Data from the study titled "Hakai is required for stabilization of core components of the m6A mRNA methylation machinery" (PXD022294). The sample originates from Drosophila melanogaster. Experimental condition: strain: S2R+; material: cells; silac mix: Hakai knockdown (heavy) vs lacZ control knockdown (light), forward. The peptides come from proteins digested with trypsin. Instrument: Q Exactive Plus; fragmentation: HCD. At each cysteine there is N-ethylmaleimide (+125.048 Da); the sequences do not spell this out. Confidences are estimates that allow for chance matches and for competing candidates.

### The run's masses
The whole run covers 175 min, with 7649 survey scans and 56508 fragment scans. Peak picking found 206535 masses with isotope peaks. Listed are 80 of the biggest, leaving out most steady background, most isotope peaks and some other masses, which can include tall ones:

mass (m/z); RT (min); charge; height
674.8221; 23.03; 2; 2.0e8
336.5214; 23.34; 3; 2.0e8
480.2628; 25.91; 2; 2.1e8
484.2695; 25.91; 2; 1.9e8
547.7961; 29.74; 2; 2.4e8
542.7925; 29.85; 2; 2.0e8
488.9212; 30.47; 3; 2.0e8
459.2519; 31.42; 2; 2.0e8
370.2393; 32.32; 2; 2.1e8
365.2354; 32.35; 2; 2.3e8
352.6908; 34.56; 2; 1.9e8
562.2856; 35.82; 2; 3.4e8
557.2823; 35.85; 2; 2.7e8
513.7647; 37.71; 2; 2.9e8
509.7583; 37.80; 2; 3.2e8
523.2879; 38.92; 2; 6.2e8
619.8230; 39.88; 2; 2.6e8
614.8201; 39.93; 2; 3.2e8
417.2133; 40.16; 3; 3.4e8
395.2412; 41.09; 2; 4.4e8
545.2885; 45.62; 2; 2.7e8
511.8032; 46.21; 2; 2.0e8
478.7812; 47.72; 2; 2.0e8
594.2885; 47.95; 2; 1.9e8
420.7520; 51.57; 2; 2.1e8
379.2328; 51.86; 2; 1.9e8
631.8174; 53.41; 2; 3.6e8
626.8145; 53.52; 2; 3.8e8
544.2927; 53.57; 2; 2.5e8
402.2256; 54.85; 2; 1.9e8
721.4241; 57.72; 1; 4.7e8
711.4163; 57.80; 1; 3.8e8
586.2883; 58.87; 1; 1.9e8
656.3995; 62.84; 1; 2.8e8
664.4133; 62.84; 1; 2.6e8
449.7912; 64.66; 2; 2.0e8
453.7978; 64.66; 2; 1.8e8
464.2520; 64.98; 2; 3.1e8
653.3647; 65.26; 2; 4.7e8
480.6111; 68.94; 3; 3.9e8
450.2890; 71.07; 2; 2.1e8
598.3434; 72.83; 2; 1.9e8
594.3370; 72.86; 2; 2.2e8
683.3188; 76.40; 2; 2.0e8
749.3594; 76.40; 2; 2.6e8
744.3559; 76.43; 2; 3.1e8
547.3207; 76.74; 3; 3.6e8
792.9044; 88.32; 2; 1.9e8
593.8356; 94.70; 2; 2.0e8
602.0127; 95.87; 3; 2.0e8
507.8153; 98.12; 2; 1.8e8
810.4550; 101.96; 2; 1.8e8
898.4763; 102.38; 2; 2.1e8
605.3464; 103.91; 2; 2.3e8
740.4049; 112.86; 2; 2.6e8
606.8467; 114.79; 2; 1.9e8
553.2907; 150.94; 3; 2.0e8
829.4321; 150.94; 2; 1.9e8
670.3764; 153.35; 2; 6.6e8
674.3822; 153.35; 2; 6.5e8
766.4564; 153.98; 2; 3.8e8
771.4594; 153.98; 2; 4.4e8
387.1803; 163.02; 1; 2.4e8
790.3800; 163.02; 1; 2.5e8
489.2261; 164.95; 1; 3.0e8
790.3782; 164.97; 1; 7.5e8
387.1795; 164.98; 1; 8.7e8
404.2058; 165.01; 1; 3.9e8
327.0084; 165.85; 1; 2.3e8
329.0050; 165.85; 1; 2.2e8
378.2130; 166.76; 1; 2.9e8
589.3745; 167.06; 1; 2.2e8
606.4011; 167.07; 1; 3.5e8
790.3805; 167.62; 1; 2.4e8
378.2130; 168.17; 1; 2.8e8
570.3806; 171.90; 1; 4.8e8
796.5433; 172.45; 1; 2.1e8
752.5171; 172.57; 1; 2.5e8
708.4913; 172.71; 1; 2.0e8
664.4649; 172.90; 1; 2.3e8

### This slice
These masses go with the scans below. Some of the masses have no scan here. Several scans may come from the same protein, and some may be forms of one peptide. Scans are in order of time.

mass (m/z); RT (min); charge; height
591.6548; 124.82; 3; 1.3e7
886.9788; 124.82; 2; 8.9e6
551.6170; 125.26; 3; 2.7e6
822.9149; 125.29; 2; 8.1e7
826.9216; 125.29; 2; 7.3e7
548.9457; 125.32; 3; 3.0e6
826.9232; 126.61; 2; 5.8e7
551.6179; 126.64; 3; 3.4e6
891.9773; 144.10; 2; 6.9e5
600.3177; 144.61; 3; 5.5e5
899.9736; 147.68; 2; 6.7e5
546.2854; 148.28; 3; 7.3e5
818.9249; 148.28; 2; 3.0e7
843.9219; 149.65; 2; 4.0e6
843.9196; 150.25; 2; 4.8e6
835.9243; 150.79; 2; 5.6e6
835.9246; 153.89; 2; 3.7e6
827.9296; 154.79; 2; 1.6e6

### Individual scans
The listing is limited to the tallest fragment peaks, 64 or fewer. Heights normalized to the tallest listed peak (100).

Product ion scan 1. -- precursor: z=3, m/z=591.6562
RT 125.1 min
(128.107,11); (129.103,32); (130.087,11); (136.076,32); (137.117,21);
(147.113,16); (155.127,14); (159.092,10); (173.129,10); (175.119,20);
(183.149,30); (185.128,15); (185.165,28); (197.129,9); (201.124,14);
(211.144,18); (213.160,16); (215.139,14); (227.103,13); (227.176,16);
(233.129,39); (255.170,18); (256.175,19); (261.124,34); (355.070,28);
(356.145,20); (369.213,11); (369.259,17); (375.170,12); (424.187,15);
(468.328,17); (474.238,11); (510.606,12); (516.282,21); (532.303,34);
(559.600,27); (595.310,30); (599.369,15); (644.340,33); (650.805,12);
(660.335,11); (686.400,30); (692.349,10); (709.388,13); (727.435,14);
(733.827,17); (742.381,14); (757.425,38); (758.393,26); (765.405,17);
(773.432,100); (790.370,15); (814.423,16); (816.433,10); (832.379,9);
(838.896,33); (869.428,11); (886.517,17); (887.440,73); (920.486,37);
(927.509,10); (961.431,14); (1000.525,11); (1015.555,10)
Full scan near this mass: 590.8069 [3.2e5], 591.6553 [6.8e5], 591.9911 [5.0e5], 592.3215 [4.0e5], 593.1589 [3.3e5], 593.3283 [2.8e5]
Top candidate: K[Label:13C(6)15N(2)]TFFPEEISSMVLTK[Label:13C(6)15N(2)]
How sure: almost certain, 99%
From: Heat shock 70 kDa protein cognate 4 (Hsc70-4, P11147)
What each peak is: 137.117 = y1-H2O, 155.127 = y1, 256.175 = y2, 356.145 = int. PEE, 369.259 = y3, 468.328 = y4, 532.303 = b4, 599.369 = y5, 686.400 = y6, 758.393 = b6, 773.432 = y7, 869.428 = b7-H2O, 886.517 = y8, 887.440 = b7, 1000.525 = b8, 1015.555 = y9

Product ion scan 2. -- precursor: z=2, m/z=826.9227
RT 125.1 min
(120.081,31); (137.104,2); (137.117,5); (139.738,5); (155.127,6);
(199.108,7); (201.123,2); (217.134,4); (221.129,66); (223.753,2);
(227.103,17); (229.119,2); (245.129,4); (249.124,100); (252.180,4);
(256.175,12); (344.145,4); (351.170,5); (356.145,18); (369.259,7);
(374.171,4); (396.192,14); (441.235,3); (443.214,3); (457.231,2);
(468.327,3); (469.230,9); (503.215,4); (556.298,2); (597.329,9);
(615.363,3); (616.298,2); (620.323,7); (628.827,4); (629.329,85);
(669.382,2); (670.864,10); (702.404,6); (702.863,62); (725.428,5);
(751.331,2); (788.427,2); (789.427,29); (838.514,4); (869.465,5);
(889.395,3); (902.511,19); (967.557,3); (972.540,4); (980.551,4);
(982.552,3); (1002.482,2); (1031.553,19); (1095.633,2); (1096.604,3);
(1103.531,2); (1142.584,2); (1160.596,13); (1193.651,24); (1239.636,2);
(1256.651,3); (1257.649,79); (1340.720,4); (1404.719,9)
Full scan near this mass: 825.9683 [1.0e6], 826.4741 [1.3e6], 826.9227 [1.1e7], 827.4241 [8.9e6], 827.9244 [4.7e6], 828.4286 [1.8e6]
Relative to scan 1, this peptide measures about 120.12 Da lighter. Recurring here: scan 1's y1, y2, y3 and y4.
Top candidate: TFFPEEISSM[Oxidation]VLTK[Label:13C(6)15N(2)]
How sure: almost certain, 99%
From: Heat shock 70 kDa protein cognate 4 (Hsc70-4, P11147)
What each peak is: 120.081 = Imm-F, 137.117 = y1-H2O, 155.127 = y1, 199.108 = int. PE-CO, 201.123 = int. IS, 217.134 = int. FP-CO, 221.129 = a2, 227.103 = int. PE, 245.129 = int. FP, 249.124 = b2, 256.175 = y2, 356.145 = int. PEE, 369.259 = y3, 374.171 = int. FPE, 396.192 = b3, 468.327 = y4, 469.230 = int. PEEI, 503.215 = int. FPEE, 597.329 = y11-CH4SO++, 615.363 = y5, 620.323 = y11-H2O++, 629.329 = y11++, 670.864 = y12-CH4SO++, 702.863 = y12++, 725.428 = y7-CH4SO, 751.331 = b6, 789.427 = y7, 838.514 = y8-CH4SO, 902.511 = y8, 967.557 = y9-CH4SO, 1031.553 = y9, 1096.604 = y10-CH4SO, 1142.584 = y10-H2O, 1160.596 = y10, 1193.651 = y11-CH4SO, 1239.636 = y11-H2O, 1257.649 = y11, 1340.720 = y12-CH4SO, 1404.719 = y12

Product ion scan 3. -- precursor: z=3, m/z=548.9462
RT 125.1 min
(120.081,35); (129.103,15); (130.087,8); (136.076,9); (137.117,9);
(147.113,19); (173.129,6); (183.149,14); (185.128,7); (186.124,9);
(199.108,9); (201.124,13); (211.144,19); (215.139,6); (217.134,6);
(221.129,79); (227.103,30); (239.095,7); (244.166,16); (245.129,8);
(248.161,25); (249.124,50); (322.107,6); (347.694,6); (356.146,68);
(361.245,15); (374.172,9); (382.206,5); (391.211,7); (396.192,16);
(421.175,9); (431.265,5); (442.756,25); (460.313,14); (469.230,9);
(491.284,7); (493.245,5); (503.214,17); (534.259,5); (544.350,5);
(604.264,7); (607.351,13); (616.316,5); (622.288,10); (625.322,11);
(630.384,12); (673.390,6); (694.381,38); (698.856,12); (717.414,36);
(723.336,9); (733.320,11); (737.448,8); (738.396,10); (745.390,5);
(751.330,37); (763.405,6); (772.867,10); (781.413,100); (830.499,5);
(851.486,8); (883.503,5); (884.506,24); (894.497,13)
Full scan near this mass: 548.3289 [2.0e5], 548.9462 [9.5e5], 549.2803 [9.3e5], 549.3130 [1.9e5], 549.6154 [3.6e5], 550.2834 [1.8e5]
Relative to scan 2, the neutral mass is about 8.01 Da lighter. Recurring here: that scan's b2, b3 and b6. Shifted by that mass: that scan's y1 to 147.113, y2 to 248.161, y3 to 361.245, y4 to 460.313, y5 to 607.351.
Top candidate: TFFPEEISSM[Oxidation]VLTK
How sure: almost certain, 99%
From: Heat shock 70 kDa protein cognate 4 (Hsc70-4, P11147)
What each peak is: 120.081 = Imm-F, 129.103 = y1-H2O, 130.087 = y1-NH3, 147.113 = y1, 173.129 = int. IS-CO, 199.108 = int. PE-CO, 201.124 = int. IS, 215.139 = int. LT, 217.134 = int. FP-CO, 221.129 = a2, 227.103 = int. PE, 245.129 = int. FP, 248.161 = y2, 249.124 = b2, 322.107 = int. SSM[Oxidation], 347.694 = y6++, 356.146 = int. PEE, 361.245 = y3, 374.172 = int. FPE, 382.206 = y7-H2O++, 391.211 = y7++, 396.192 = b3, 421.175 = int. SSM[Oxidation]V, 460.313 = y4, 469.230 = int. PEEI, 493.245 = b4, 503.214 = int. FPEE, 607.351 = y5, 616.316 = y11-H2O++, 622.288 = b5, 625.322 = y11++, 630.384 = y6-CH4SO, 694.381 = y6, 698.856 = y12++, 717.414 = y7-CH4SO, 723.336 = a6, 733.320 = b6-H2O, 751.330 = b6, 763.405 = y7-H2O, 781.413 = y7, 830.499 = y8-CH4SO, 894.497 = y8

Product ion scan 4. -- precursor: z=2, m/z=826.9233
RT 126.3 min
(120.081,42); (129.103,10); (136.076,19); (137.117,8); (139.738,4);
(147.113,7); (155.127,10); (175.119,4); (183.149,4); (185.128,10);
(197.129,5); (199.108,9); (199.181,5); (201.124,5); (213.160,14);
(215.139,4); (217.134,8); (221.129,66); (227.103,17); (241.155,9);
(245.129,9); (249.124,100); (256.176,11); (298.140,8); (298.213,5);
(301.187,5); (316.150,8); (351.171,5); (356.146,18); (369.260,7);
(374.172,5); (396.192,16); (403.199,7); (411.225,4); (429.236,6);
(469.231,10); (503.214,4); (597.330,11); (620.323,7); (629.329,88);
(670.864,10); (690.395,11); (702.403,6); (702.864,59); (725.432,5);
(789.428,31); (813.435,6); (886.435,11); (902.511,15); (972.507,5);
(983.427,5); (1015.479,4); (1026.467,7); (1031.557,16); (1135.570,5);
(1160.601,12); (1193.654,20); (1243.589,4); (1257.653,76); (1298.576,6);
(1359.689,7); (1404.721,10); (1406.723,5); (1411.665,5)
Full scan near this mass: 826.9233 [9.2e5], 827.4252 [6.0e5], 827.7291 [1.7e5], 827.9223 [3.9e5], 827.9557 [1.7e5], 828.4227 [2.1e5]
The same precursor as scan 2. Shared peaks include scan 2's y7, y8, y9, y10, y11, y11++, y12 and y12++.
Top candidate: TFFPEEISSM[Oxidation]VLTK[Label:13C(6)15N(2)]
How sure: almost certain, 99%
From: Heat shock 70 kDa protein cognate 4 (Hsc70-4, P11147)
What each peak is: 120.081 = Imm-F, 137.117 = y1-H2O, 155.127 = y1, 197.129 = int. LT-H2O, 199.108 = int. PE-CO, 201.124 = int. IS, 213.160 = int. VL, 215.139 = int. LT, 217.134 = int. FP-CO, 221.129 = a2, 227.103 = int. PE, 245.129 = int. FP, 249.124 = b2, 256.176 = y2, 356.146 = int. PEE, 369.260 = y3, 374.172 = int. FPE, 396.192 = b3, 469.231 = int. PEEI, 503.214 = int. FPEE, 597.330 = y11-CH4SO++, 620.323 = y11-H2O++, 629.329 = y11++, 670.864 = y12-CH4SO++, 702.403 = y6, 702.864 = y12++, 725.432 = y7-CH4SO, 789.428 = y7, 902.511 = y8, 1031.557 = y9, 1160.601 = y10, 1193.654 = y11-CH4SO, 1257.653 = y11, 1404.721 = y12

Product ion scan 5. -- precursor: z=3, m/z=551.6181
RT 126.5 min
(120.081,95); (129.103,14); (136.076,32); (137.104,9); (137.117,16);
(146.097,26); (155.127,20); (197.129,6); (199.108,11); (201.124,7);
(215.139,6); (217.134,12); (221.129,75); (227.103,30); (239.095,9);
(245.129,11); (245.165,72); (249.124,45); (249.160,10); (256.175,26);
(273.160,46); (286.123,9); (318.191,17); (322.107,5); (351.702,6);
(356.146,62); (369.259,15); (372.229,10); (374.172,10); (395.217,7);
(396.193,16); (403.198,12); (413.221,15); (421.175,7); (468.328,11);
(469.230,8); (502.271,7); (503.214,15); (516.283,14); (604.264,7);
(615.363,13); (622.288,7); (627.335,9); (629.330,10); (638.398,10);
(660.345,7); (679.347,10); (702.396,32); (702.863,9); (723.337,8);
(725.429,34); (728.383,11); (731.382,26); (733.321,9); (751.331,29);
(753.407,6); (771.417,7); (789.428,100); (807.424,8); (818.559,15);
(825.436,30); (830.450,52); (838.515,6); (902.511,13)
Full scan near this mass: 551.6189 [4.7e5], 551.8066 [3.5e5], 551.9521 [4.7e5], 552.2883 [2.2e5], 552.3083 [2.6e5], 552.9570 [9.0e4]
The same neutral mass as scan 4, at another charge and at about the same time. Recurring here: that scan's y1, y2, y3, y6, y7, y8, y11++ and y12++.
Top candidate: TFFPEEISSM[Oxidation]VLTK[Label:13C(6)15N(2)]
How sure: almost certain, 99%
From: Heat shock 70 kDa protein cognate 4 (Hsc70-4, P11147)
What each peak is: 120.081 = Imm-F, 137.117 = y1-H2O, 155.127 = y1, 197.129 = int. LT-H2O, 199.108 = int. PE-CO, 201.124 = int. IS, 215.139 = int. LT, 217.134 = int. FP-CO, 221.129 = a2, 227.103 = int. PE, 245.129 = int. FP, 249.124 = b2, 256.175 = y2, 322.107 = int. SSM[Oxidation], 351.702 = y6++, 356.146 = int. PEE, 369.259 = y3, 374.172 = int. FPE, 395.217 = y7++, 396.193 = b3, 421.175 = int. SSM[Oxidation]V, 468.328 = y4, 469.230 = int. PEEI, 503.214 = int. FPEE, 516.283 = y9++, 615.363 = y5, 622.288 = b5, 629.330 = y11++, 638.398 = y6-CH4SO, 702.396 = y6, 702.863 = y12++, 723.337 = a6, 725.429 = y7-CH4SO, 733.321 = b6-H2O, 751.331 = b6, 771.417 = y7-H2O, 789.428 = y7, 838.515 = y8-CH4SO, 902.511 = y8

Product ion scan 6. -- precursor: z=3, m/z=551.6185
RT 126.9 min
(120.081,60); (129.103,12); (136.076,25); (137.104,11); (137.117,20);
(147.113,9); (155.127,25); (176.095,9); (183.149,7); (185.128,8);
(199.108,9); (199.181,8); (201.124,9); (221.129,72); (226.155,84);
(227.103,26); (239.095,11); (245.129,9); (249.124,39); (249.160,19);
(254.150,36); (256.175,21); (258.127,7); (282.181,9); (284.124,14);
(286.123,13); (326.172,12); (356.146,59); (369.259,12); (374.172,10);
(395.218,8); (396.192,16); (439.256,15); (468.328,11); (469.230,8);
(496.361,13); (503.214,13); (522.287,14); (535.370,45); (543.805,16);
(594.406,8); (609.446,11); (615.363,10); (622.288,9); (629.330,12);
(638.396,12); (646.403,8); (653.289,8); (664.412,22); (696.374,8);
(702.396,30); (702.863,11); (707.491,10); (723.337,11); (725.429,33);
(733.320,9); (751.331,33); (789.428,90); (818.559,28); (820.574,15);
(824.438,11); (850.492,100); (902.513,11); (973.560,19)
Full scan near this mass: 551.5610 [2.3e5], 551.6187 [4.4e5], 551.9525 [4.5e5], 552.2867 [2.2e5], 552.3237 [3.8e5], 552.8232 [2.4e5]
Same precursor as scan 5 and at about the same time. The peaks in common include that scan's y4, y5, y6, y7, y7++, y8, y11++ and y12++.
Top candidate: TFFPEEISSM[Oxidation]VLTK[Label:13C(6)15N(2)]
How sure: almost certain, 99%
From: Heat shock 70 kDa protein cognate 4 (Hsc70-4, P11147)
What each peak is: 120.081 = Imm-F, 137.117 = y1-H2O, 155.127 = y1, 199.108 = int. PE-CO, 201.124 = int. IS, 221.129 = a2, 226.155 = y4-NH3++, 227.103 = int. PE, 245.129 = int. FP, 249.124 = b2, 256.175 = y2, 356.146 = int. PEE, 369.259 = y3, 374.172 = int. FPE, 395.218 = y7++, 396.192 = b3, 468.328 = y4, 469.230 = int. PEEI, 503.214 = int. FPEE, 615.363 = y5, 622.288 = b5, 629.330 = y11++, 638.396 = y6-CH4SO, 702.396 = y6, 702.863 = y12++, 723.337 = a6, 725.429 = y7-CH4SO, 733.320 = b6-H2O, 751.331 = b6, 789.428 = y7, 902.513 = y8

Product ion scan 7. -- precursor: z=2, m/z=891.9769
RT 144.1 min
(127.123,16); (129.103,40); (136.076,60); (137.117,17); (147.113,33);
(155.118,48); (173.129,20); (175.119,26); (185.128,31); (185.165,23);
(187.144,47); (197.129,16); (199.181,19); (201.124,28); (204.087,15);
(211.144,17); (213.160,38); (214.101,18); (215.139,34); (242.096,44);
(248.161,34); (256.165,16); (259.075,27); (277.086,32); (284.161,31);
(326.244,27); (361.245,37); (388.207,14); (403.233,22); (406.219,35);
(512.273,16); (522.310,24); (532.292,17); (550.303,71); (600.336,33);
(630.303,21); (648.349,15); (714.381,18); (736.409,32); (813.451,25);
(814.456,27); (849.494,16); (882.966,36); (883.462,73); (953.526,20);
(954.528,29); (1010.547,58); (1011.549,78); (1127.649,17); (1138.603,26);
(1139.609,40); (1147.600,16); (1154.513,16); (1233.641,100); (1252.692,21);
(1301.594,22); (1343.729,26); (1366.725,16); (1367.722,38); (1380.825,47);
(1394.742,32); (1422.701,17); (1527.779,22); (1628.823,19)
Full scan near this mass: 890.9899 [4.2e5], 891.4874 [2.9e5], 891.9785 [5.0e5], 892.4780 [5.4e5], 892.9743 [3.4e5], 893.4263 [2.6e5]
Relative to scan 3, the neutral mass is about 138.12 Da heavier. Shared peaks include scan 3's y1, y2 and y3.
Top candidate: [Delta:H(2)C(2)]-KTFFPEEISSMVLTK
How sure: highly likely, 85%
From: Heat shock 70 kDa protein cognate 4 (Hsc70-4, P11147)
What each peak is: 127.123 = a1, 129.103 = y1-H2O, 147.113 = y1, 155.118 = b1, 248.161 = y2, 256.165 = b2, 361.245 = y3, 403.233 = b3, 522.310 = a4, 532.292 = b4-H2O, 550.303 = b4, 882.966 = precursor-H2O++, 883.462 = precursor-NH3++, 1233.641 = y11, 1422.701 = b12, 1527.779 = y13, 1628.823 = y14

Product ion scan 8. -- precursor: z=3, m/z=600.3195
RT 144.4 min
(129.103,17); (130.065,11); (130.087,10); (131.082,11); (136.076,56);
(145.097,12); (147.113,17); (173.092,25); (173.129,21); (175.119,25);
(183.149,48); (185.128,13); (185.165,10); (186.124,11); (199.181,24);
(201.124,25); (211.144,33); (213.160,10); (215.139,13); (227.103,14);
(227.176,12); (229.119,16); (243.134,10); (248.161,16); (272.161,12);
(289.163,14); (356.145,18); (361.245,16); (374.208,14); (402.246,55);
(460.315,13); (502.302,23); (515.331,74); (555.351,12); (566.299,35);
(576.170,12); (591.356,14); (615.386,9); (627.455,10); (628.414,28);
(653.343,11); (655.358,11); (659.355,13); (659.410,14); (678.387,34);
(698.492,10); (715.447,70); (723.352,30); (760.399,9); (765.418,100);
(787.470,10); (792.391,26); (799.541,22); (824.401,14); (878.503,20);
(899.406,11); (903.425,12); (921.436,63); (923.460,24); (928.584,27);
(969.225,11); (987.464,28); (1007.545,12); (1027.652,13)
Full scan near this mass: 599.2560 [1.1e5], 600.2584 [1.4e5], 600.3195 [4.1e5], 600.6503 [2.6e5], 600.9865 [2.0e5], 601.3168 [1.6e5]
Compared with scan 7, this peptide measures about 16.00 Da heavier. Shared peaks include that scan's y1, y2 and y3. Moved by the same mass: scan 7's b2 to 272.161, b4 to 566.299.
Top candidate: [Acetyl]-KTFFPEEISSMVLTK
How sure: more likely than not, 80%
From: Heat shock 70 kDa protein cognate 4 (Hsc70-4, P11147), if the peptide is right
What each peak is: 129.103 = y1-H2O, 130.087 = y1-NH3, 147.113 = y1, 248.161 = y2, 272.161 = b2, 356.145 = int. PEE, 361.245 = y3, 374.208 = y7-H2O++, 460.315 = y4, 566.299 = b4, 591.356 = y5, 678.387 = y6, 765.418 = y7, 792.391 = b6, 878.503 = y8, 903.425 = b7-H2O, 921.436 = b7, 1007.545 = y9

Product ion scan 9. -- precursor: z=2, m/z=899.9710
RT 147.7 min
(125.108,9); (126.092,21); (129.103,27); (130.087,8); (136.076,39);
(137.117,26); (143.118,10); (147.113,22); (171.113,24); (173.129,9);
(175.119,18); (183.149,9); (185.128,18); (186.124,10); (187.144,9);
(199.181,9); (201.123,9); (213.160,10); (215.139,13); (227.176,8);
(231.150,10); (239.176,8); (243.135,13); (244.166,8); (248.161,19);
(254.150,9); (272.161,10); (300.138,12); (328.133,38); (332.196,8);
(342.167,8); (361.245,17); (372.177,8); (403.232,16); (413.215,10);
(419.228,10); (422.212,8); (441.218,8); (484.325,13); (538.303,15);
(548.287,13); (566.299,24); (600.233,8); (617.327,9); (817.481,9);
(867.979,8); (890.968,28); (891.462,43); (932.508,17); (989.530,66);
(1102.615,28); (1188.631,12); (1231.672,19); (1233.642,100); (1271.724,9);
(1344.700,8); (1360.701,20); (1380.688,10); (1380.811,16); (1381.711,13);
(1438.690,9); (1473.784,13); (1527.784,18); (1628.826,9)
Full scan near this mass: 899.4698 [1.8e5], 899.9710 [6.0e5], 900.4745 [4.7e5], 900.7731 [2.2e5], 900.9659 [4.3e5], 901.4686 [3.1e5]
Compared with scan 7, the neutral mass is about 15.99 Da heavier. Shared peaks include scan 7's y1, y2, y3, y11, y13 and y14. Shifted by that mass: scan 7's b2 to 272.161, b3 to 419.228, b4 to 566.299, b12 to 1438.690.
Top candidate: [Acetyl]-KTFFPEEISSMVLTK
How sure: highly likely, 90%
From: Heat shock 70 kDa protein cognate 4 (Hsc70-4, P11147)
What each peak is: 129.103 = y1-H2O, 130.087 = y1-NH3, 143.118 = a1, 147.113 = y1, 171.113 = b1, 173.129 = int. IS-CO, 187.144 = int. LT-CO, 201.123 = int. IS, 213.160 = int. VL, 215.139 = int. LT, 243.135 = int. EI, 244.166 = a2, 248.161 = y2, 254.150 = b2-H2O, 272.161 = b2, 361.245 = y3, 372.177 = int. EEI, 419.228 = b3, 538.303 = a4, 548.287 = b4-H2O, 566.299 = b4, 617.327 = y11++, 890.968 = precursor-H2O++, 891.462 = precursor-NH3++, 989.530 = y9-H2O, 1233.642 = y11, 1438.690 = b12, 1527.784 = y13, 1628.826 = y14

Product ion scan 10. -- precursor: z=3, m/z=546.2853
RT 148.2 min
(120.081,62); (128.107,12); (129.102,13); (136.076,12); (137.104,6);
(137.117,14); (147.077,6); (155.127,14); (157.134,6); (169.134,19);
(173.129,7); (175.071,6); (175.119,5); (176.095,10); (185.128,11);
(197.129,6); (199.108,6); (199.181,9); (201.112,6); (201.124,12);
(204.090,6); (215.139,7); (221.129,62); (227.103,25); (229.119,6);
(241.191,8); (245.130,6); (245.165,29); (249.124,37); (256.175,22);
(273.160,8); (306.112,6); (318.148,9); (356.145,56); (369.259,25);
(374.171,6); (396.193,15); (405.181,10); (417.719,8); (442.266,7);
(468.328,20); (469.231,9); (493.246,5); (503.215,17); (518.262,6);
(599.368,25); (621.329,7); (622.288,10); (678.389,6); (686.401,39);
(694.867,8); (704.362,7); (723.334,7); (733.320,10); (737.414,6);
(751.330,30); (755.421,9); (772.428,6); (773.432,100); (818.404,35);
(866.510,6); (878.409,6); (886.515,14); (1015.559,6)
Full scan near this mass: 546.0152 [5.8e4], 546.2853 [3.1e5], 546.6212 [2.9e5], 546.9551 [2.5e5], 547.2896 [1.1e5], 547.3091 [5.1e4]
Relative to scan 2, the neutral mass is about 16.00 Da lighter. Shared peaks include that scan's b2, b3, b6, y1, y2, y3 and y4. Moved by the same mass, divided by the ion's charge: that scan's y5 to 599.368, y7 to 773.432, y8 to 886.515, y9 to 1015.559, y11++ to 621.329.
Top candidate: TFFPEEISSMVLTK[Label:13C(6)15N(2)]
How sure: almost certain, 99%
From: Heat shock 70 kDa protein cognate 4 (Hsc70-4, P11147)
What each peak is: 120.081 = Imm-F, 137.117 = y1-H2O, 147.077 = int. SS-CO, 155.127 = y1, 173.129 = int. IS-CO, 175.071 = int. SS, 197.129 = int. LT-H2O, 199.108 = int. PE-CO, 201.124 = int. IS, 215.139 = int. LT, 221.129 = a2, 227.103 = int. PE, 245.130 = int. FP, 249.124 = b2, 256.175 = y2, 306.112 = int. SSM, 318.148 = int. SMV, 356.145 = int. PEE, 369.259 = y3, 374.171 = int. FPE, 396.193 = b3, 405.181 = int. SSMV, 468.328 = y4, 469.231 = int. PEEI, 493.246 = b4, 503.215 = int. FPEE, 599.368 = y5, 621.329 = y11++, 622.288 = b5, 686.401 = y6, 694.867 = y12++, 723.334 = a6, 733.320 = b6-H2O, 751.330 = b6, 755.421 = y7-H2O, 773.432 = y7, 886.515 = y8, 1015.559 = y9

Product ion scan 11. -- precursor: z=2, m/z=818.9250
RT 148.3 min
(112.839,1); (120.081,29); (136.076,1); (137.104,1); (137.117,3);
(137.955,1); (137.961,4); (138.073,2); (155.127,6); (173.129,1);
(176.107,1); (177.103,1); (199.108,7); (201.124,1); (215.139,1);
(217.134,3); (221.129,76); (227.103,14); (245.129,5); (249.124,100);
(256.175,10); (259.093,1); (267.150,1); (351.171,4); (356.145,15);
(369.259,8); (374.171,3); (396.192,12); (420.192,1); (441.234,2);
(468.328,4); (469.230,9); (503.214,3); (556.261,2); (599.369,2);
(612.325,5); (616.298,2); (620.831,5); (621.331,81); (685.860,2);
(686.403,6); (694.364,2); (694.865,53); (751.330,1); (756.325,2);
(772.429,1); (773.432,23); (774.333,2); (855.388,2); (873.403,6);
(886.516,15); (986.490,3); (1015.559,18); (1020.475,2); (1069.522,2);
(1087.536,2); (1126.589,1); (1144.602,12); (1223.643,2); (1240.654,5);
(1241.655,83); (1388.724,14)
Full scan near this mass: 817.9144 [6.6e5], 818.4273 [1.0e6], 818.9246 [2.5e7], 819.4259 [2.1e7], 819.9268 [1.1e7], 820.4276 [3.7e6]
Same neutral mass as scan 10, at another charge and at about the same time. Shared peaks include scan 10's y4, y5, y6, y7, y8, y9, y11++ and y12++.
Top candidate: TFFPEEISSMVLTK[Label:13C(6)15N(2)]
How sure: almost certain, 99%
From: Heat shock 70 kDa protein cognate 4 (Hsc70-4, P11147)
What each peak is: 120.081 = Imm-F, 137.117 = y1-H2O, 155.127 = y1, 173.129 = int. IS-CO, 199.108 = int. PE-CO, 201.124 = int. IS, 215.139 = int. LT, 217.134 = int. FP-CO, 221.129 = a2, 227.103 = int. PE, 245.129 = int. FP, 249.124 = b2, 256.175 = y2, 259.093 = int. EE, 356.145 = int. PEE, 369.259 = y3, 374.171 = int. FPE, 396.192 = b3, 468.328 = y4, 469.230 = int. PEEI, 503.214 = int. FPEE, 556.261 = int. PEEIS, 599.369 = y5, 612.325 = y11-H2O++, 621.331 = y11++, 685.860 = y12-H2O++, 686.403 = y6, 694.865 = y12++, 751.330 = b6, 773.432 = y7, 886.516 = y8, 1015.559 = y9, 1020.475 = b9-H2O, 1126.589 = y10-H2O, 1144.602 = y10, 1223.643 = y11-H2O, 1241.655 = y11, 1388.724 = y12

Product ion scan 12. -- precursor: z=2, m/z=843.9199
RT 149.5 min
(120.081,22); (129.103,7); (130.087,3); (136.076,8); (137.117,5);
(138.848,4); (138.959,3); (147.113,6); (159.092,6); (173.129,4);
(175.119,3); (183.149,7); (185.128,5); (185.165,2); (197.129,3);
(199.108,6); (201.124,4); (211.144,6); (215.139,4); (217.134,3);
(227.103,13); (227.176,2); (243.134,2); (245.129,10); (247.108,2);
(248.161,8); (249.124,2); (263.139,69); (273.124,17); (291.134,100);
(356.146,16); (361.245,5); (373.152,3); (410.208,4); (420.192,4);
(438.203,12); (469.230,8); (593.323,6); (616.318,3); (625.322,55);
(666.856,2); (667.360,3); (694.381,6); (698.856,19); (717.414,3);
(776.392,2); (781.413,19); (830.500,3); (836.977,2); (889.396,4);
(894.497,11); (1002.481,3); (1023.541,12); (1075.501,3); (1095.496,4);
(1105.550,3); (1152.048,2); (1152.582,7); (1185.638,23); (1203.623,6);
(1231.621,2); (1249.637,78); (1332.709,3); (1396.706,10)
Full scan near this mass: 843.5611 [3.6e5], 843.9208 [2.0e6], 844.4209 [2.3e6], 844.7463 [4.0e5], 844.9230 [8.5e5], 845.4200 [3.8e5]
Against scan 3, this peptide measures about 42.01 Da heavier. The peaks in common include scan 3's y1, y2, y3, y6, y7, y8, y11++ and y12++. Shifted by that mass: scan 3's b2 to 291.134, b3 to 438.203.
Top candidate: [Acetyl]-TFFPEEISSM[Oxidation]VLTK
How sure: more likely than not, 75%
From: Heat shock 70 kDa protein cognate 4 (Hsc70-4, P11147), if the peptide is right
What each peak is: 120.081 = Imm-F, 129.103 = y1-H2O, 130.087 = y1-NH3, 147.113 = y1, 173.129 = int. IS-CO, 197.129 = int. LT-H2O, 199.108 = int. PE-CO, 201.124 = int. IS, 215.139 = int. LT, 217.134 = int. FP-CO, 227.103 = int. PE, 243.134 = int. EI, 245.129 = int. FP, 248.161 = y2, 263.139 = a2, 273.124 = b2-H2O, 291.134 = b2, 356.146 = int. PEE, 361.245 = y3, 410.208 = a3, 420.192 = b3-H2O, 438.203 = b3, 469.230 = int. PEEI, 593.323 = y11-CH4SO++, 616.318 = y11-H2O++, 625.322 = y11++, 666.856 = y12-CH4SO++, 667.360 = y12-CH4SO++ isotope, 694.381 = y6, 698.856 = y12++, 717.414 = y7-CH4SO, 781.413 = y7, 830.500 = y8-CH4SO, 894.497 = y8, 1023.541 = y9, 1152.582 = y10, 1185.638 = y11-CH4SO, 1231.621 = y11-H2O, 1249.637 = y11, 1332.709 = y12-CH4SO, 1396.706 = y12

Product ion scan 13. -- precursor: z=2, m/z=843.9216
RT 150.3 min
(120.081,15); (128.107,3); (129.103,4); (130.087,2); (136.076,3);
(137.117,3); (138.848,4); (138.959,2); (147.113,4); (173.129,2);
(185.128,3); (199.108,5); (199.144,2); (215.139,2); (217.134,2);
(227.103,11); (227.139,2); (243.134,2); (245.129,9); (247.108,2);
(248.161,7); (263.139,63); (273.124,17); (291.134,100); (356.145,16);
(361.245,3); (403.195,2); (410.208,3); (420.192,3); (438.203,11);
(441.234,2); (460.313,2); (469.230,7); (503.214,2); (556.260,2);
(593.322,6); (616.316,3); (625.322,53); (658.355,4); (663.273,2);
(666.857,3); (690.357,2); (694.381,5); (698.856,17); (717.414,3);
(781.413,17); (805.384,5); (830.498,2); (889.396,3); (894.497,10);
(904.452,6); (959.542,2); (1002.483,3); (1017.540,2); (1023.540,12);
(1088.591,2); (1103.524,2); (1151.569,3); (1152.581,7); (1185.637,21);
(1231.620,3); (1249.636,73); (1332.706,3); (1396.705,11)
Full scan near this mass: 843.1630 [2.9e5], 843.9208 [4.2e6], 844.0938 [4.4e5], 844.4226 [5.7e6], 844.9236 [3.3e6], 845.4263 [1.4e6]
Compared with scan 3, the neutral mass is about 42.01 Da heavier. The peaks in common include scan 3's y2, y3, y4, y6, y7, y8, y11++ and y12++. Moved by the same mass: scan 3's b2 to 291.134, b3 to 438.203.
Top candidate: [Acetyl]-TFFPEEISSM[Oxidation]VLTK
How sure: more likely than not, 70%
From: Heat shock 70 kDa protein cognate 4 (Hsc70-4, P11147), if the peptide is right
What each peak is: 120.081 = Imm-F, 129.103 = y1-H2O, 130.087 = y1-NH3, 147.113 = y1, 199.108 = int. PE-CO, 215.139 = int. LT, 217.134 = int. FP-CO, 227.103 = int. PE, 243.134 = int. EI, 245.129 = int. FP, 248.161 = y2, 263.139 = a2, 273.124 = b2-H2O, 291.134 = b2, 356.145 = int. PEE, 361.245 = y3, 410.208 = a3, 420.192 = b3-H2O, 438.203 = b3, 460.313 = y4, 469.230 = int. PEEI, 503.214 = int. FPEE, 556.260 = int. PEEIS, 593.322 = y11-CH4SO++, 616.316 = y11-H2O++, 625.322 = y11++, 666.857 = y12-CH4SO++, 694.381 = y6, 698.856 = y12++, 717.414 = y7-CH4SO, 781.413 = y7, 830.498 = y8-CH4SO, 894.497 = y8, 959.542 = y9-CH4SO, 1023.540 = y9, 1088.591 = y10-CH4SO, 1152.581 = y10, 1185.637 = y11-CH4SO, 1231.620 = y11-H2O, 1249.636 = y11, 1332.706 = y12-CH4SO, 1396.705 = y12

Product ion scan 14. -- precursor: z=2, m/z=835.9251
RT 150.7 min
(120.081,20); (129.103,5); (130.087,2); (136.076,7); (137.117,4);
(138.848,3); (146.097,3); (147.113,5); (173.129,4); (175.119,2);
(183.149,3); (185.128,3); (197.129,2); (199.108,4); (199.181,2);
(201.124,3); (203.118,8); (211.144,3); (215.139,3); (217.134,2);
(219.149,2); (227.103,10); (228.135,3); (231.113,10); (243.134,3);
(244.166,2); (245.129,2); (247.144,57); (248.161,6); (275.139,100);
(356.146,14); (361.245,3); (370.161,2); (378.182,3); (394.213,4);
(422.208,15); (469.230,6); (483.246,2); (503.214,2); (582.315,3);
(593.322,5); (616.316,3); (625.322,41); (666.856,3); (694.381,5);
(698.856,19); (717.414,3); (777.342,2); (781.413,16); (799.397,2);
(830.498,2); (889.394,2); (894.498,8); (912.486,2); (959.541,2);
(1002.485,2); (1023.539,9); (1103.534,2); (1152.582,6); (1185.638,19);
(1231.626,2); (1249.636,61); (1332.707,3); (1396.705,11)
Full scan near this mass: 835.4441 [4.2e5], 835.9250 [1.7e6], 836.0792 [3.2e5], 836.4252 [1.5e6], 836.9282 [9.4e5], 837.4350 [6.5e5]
Compared with scan 3, the neutral mass is about 26.02 Da heavier. Recurring here: scan 3's y1, y2, y3, y6, y7, y8, y11++ and y12++. Moved by the same mass: that scan's b2 to 275.139, b3 to 422.208, b6 to 777.342.
Top candidate: [Delta:H(2)C(2)]-TFFPEEISSM[Oxidation]VLTK
How sure: more likely than not, 80%
From: Heat shock 70 kDa protein cognate 4 (Hsc70-4, P11147), if the peptide is right
What each peak is: 120.081 = Imm-F, 129.103 = y1-H2O, 130.087 = y1-NH3, 147.113 = y1, 173.129 = int. IS-CO, 197.129 = int. LT-H2O, 199.108 = int. PE-CO, 201.124 = int. IS, 215.139 = int. LT, 217.134 = int. FP-CO, 227.103 = int. PE, 243.134 = int. EI, 245.129 = int. FP, 247.144 = a2, 248.161 = y2, 275.139 = b2, 356.146 = int. PEE, 361.245 = y3, 394.213 = a3, 422.208 = b3, 469.230 = int. PEEI, 503.214 = int. FPEE, 593.322 = y11-CH4SO++, 616.316 = y11-H2O++, 625.322 = y11++, 666.856 = y12-CH4SO++, 694.381 = y6, 698.856 = y12++, 717.414 = y7-CH4SO, 777.342 = b6, 781.413 = y7, 830.498 = y8-CH4SO, 894.498 = y8, 959.541 = y9-CH4SO, 1023.539 = y9, 1152.582 = y10, 1185.638 = y11-CH4SO, 1231.626 = y11-H2O, 1249.636 = y11, 1332.707 = y12-CH4SO, 1396.705 = y12

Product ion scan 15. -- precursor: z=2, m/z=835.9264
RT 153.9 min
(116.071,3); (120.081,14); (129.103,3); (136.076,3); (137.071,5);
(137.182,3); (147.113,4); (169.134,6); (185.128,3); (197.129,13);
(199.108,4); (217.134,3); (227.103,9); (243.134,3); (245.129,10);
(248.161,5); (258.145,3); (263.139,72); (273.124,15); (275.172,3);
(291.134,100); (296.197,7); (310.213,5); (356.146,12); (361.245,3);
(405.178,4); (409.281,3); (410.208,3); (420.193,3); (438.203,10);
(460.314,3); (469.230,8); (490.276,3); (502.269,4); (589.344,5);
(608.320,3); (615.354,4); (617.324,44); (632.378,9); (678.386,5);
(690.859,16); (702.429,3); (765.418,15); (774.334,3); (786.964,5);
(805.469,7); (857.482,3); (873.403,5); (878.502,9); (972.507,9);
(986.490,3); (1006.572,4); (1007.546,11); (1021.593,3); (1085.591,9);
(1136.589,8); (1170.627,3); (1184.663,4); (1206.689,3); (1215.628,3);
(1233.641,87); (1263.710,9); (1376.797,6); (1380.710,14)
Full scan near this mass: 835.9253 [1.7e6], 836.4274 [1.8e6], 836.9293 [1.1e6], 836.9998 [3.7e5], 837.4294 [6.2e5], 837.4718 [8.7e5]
Compared with scan 9, this peptide measures about 128.09 Da lighter. The peaks in common include scan 9's y1, y2, y3, y11 and y11++. Shifted by that mass: scan 9's b3 to 291.134 (b2 here), b4 to 438.203 (b3 here).
Top candidate: [Acetyl]-TFFPEEISSMVLTK
How sure: more likely than not, 70%
From: Heat shock 70 kDa protein cognate 4 (Hsc70-4, P11147), if the peptide is right
What each peak is: 116.071 = a1, 120.081 = Imm-F, 129.103 = y1-H2O, 147.113 = y1, 199.108 = int. PE-CO, 217.134 = int. FP-CO, 227.103 = int. PE, 243.134 = int. EI, 245.129 = int. FP, 248.161 = y2, 263.139 = a2, 273.124 = b2-H2O, 291.134 = b2, 356.146 = int. PEE, 361.245 = y3, 405.178 = int. SSMV, 410.208 = a3, 420.193 = b3-H2O, 438.203 = b3, 460.314 = y4, 469.230 = int. PEEI, 608.320 = y11-H2O++, 617.324 = y11++, 678.386 = y6, 690.859 = y12++, 765.418 = y7, 878.502 = y8, 1007.546 = y9, 1136.589 = y10, 1215.628 = y11-H2O, 1233.641 = y11, 1380.710 = y12

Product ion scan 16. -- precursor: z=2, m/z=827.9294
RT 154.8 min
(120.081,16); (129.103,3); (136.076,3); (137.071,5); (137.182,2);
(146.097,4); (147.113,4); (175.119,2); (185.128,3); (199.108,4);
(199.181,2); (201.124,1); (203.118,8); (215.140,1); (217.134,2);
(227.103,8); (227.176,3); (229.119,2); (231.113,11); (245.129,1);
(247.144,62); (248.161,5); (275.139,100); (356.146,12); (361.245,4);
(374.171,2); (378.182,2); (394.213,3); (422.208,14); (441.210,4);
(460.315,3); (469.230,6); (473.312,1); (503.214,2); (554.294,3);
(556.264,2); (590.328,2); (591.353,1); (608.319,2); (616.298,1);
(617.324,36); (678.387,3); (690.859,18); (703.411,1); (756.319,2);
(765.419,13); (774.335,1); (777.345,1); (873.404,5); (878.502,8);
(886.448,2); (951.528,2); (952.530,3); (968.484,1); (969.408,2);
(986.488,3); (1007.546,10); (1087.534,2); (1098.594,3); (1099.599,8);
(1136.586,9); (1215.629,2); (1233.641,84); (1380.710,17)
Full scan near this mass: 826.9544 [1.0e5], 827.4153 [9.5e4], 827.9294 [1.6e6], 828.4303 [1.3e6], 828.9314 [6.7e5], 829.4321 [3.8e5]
Compared with scan 7, this peptide measures about 128.10 Da lighter. The peaks in common include scan 7's y1, y2, y3 and y11. Moved by the same mass: scan 7's b3 to 275.139 (b2 here), b4 to 422.208 (b3 here).
Top candidate: [Delta:H(2)C(2)]-TFFPEEISSMVLTK
How sure: more likely than not, 70%
From: Heat shock 70 kDa protein cognate 4 (Hsc70-4, P11147), if the peptide is right
What each peak is: 120.081 = Imm-F, 129.103 = y1-H2O, 147.113 = y1, 199.108 = int. PE-CO, 201.124 = int. IS, 215.140 = int. LT, 217.134 = int. FP-CO, 227.103 = int. PE, 245.129 = int. FP, 247.144 = a2, 248.161 = y2, 275.139 = b2, 356.146 = int. PEE, 361.245 = y3, 374.171 = int. FPE, 394.213 = a3, 422.208 = b3, 460.315 = y4, 469.230 = int. PEEI, 503.214 = int. FPEE, 556.264 = int. PEEIS, 591.353 = y5, 608.319 = y11-H2O++, 617.324 = y11++, 678.387 = y6, 690.859 = y12++, 765.419 = y7, 777.345 = b6, 878.502 = y8, 1007.546 = y9, 1136.586 = y10, 1215.629 = y11-H2O, 1233.641 = y11, 1380.710 = y12

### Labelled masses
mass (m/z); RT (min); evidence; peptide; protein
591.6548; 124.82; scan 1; K[Label:13C(6)15N(2)]TFFPEEISSMVLTK[Label:13C(6)15N(2)]; Hsc70-4
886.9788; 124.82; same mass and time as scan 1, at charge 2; K[Label:13C(6)15N(2)]TFFPEEISSMVLTK[Label:13C(6)15N(2)]; Hsc70-4
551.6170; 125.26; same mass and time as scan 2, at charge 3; TFFPEEISSM[Oxidation]VLTK[Label:13C(6)15N(2)]; Hsc70-4
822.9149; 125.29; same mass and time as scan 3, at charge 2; TFFPEEISSM[Oxidation]VLTK; Hsc70-4
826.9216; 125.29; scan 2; TFFPEEISSM[Oxidation]VLTK[Label:13C(6)15N(2)]; Hsc70-4
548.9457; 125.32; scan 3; TFFPEEISSM[Oxidation]VLTK; Hsc70-4
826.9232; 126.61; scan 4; TFFPEEISSM[Oxidation]VLTK[Label:13C(6)15N(2)]; Hsc70-4
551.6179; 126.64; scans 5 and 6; TFFPEEISSM[Oxidation]VLTK[Label:13C(6)15N(2)]; Hsc70-4
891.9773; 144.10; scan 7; [Delta:H(2)C(2)]-KTFFPEEISSMVLTK; Hsc70-4
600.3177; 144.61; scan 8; [Acetyl]-KTFFPEEISSMVLTK (uncertain); Hsc70-4, if the peptide is right
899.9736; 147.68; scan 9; [Acetyl]-KTFFPEEISSMVLTK; Hsc70-4
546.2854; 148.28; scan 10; TFFPEEISSMVLTK[Label:13C(6)15N(2)]; Hsc70-4
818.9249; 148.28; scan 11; TFFPEEISSMVLTK[Label:13C(6)15N(2)]; Hsc70-4
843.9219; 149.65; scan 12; [Acetyl]-TFFPEEISSM[Oxidation]VLTK (uncertain); Hsc70-4, if the peptide is right
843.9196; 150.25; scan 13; [Acetyl]-TFFPEEISSM[Oxidation]VLTK (uncertain); Hsc70-4, if the peptide is right
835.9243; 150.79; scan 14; [Delta:H(2)C(2)]-TFFPEEISSM[Oxidation]VLTK (uncertain); Hsc70-4, if the peptide is right
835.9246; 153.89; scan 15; [Acetyl]-TFFPEEISSMVLTK (uncertain); Hsc70-4, if the peptide is right
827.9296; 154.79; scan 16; [Delta:H(2)C(2)]-TFFPEEISSMVLTK (uncertain); Hsc70-4, if the peptide is right

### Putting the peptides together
- Scans 1, 2, 3, 4, 5, 6, 7, 9, 10 and 11: 2 peptides of Heat shock 70 kDa protein cognate 4 (Hsc70-4, P11147). These scans cover residues 112-126 of its 651 residues. Scans 8, 12, 13, 14, 15 and 16 may belong here too.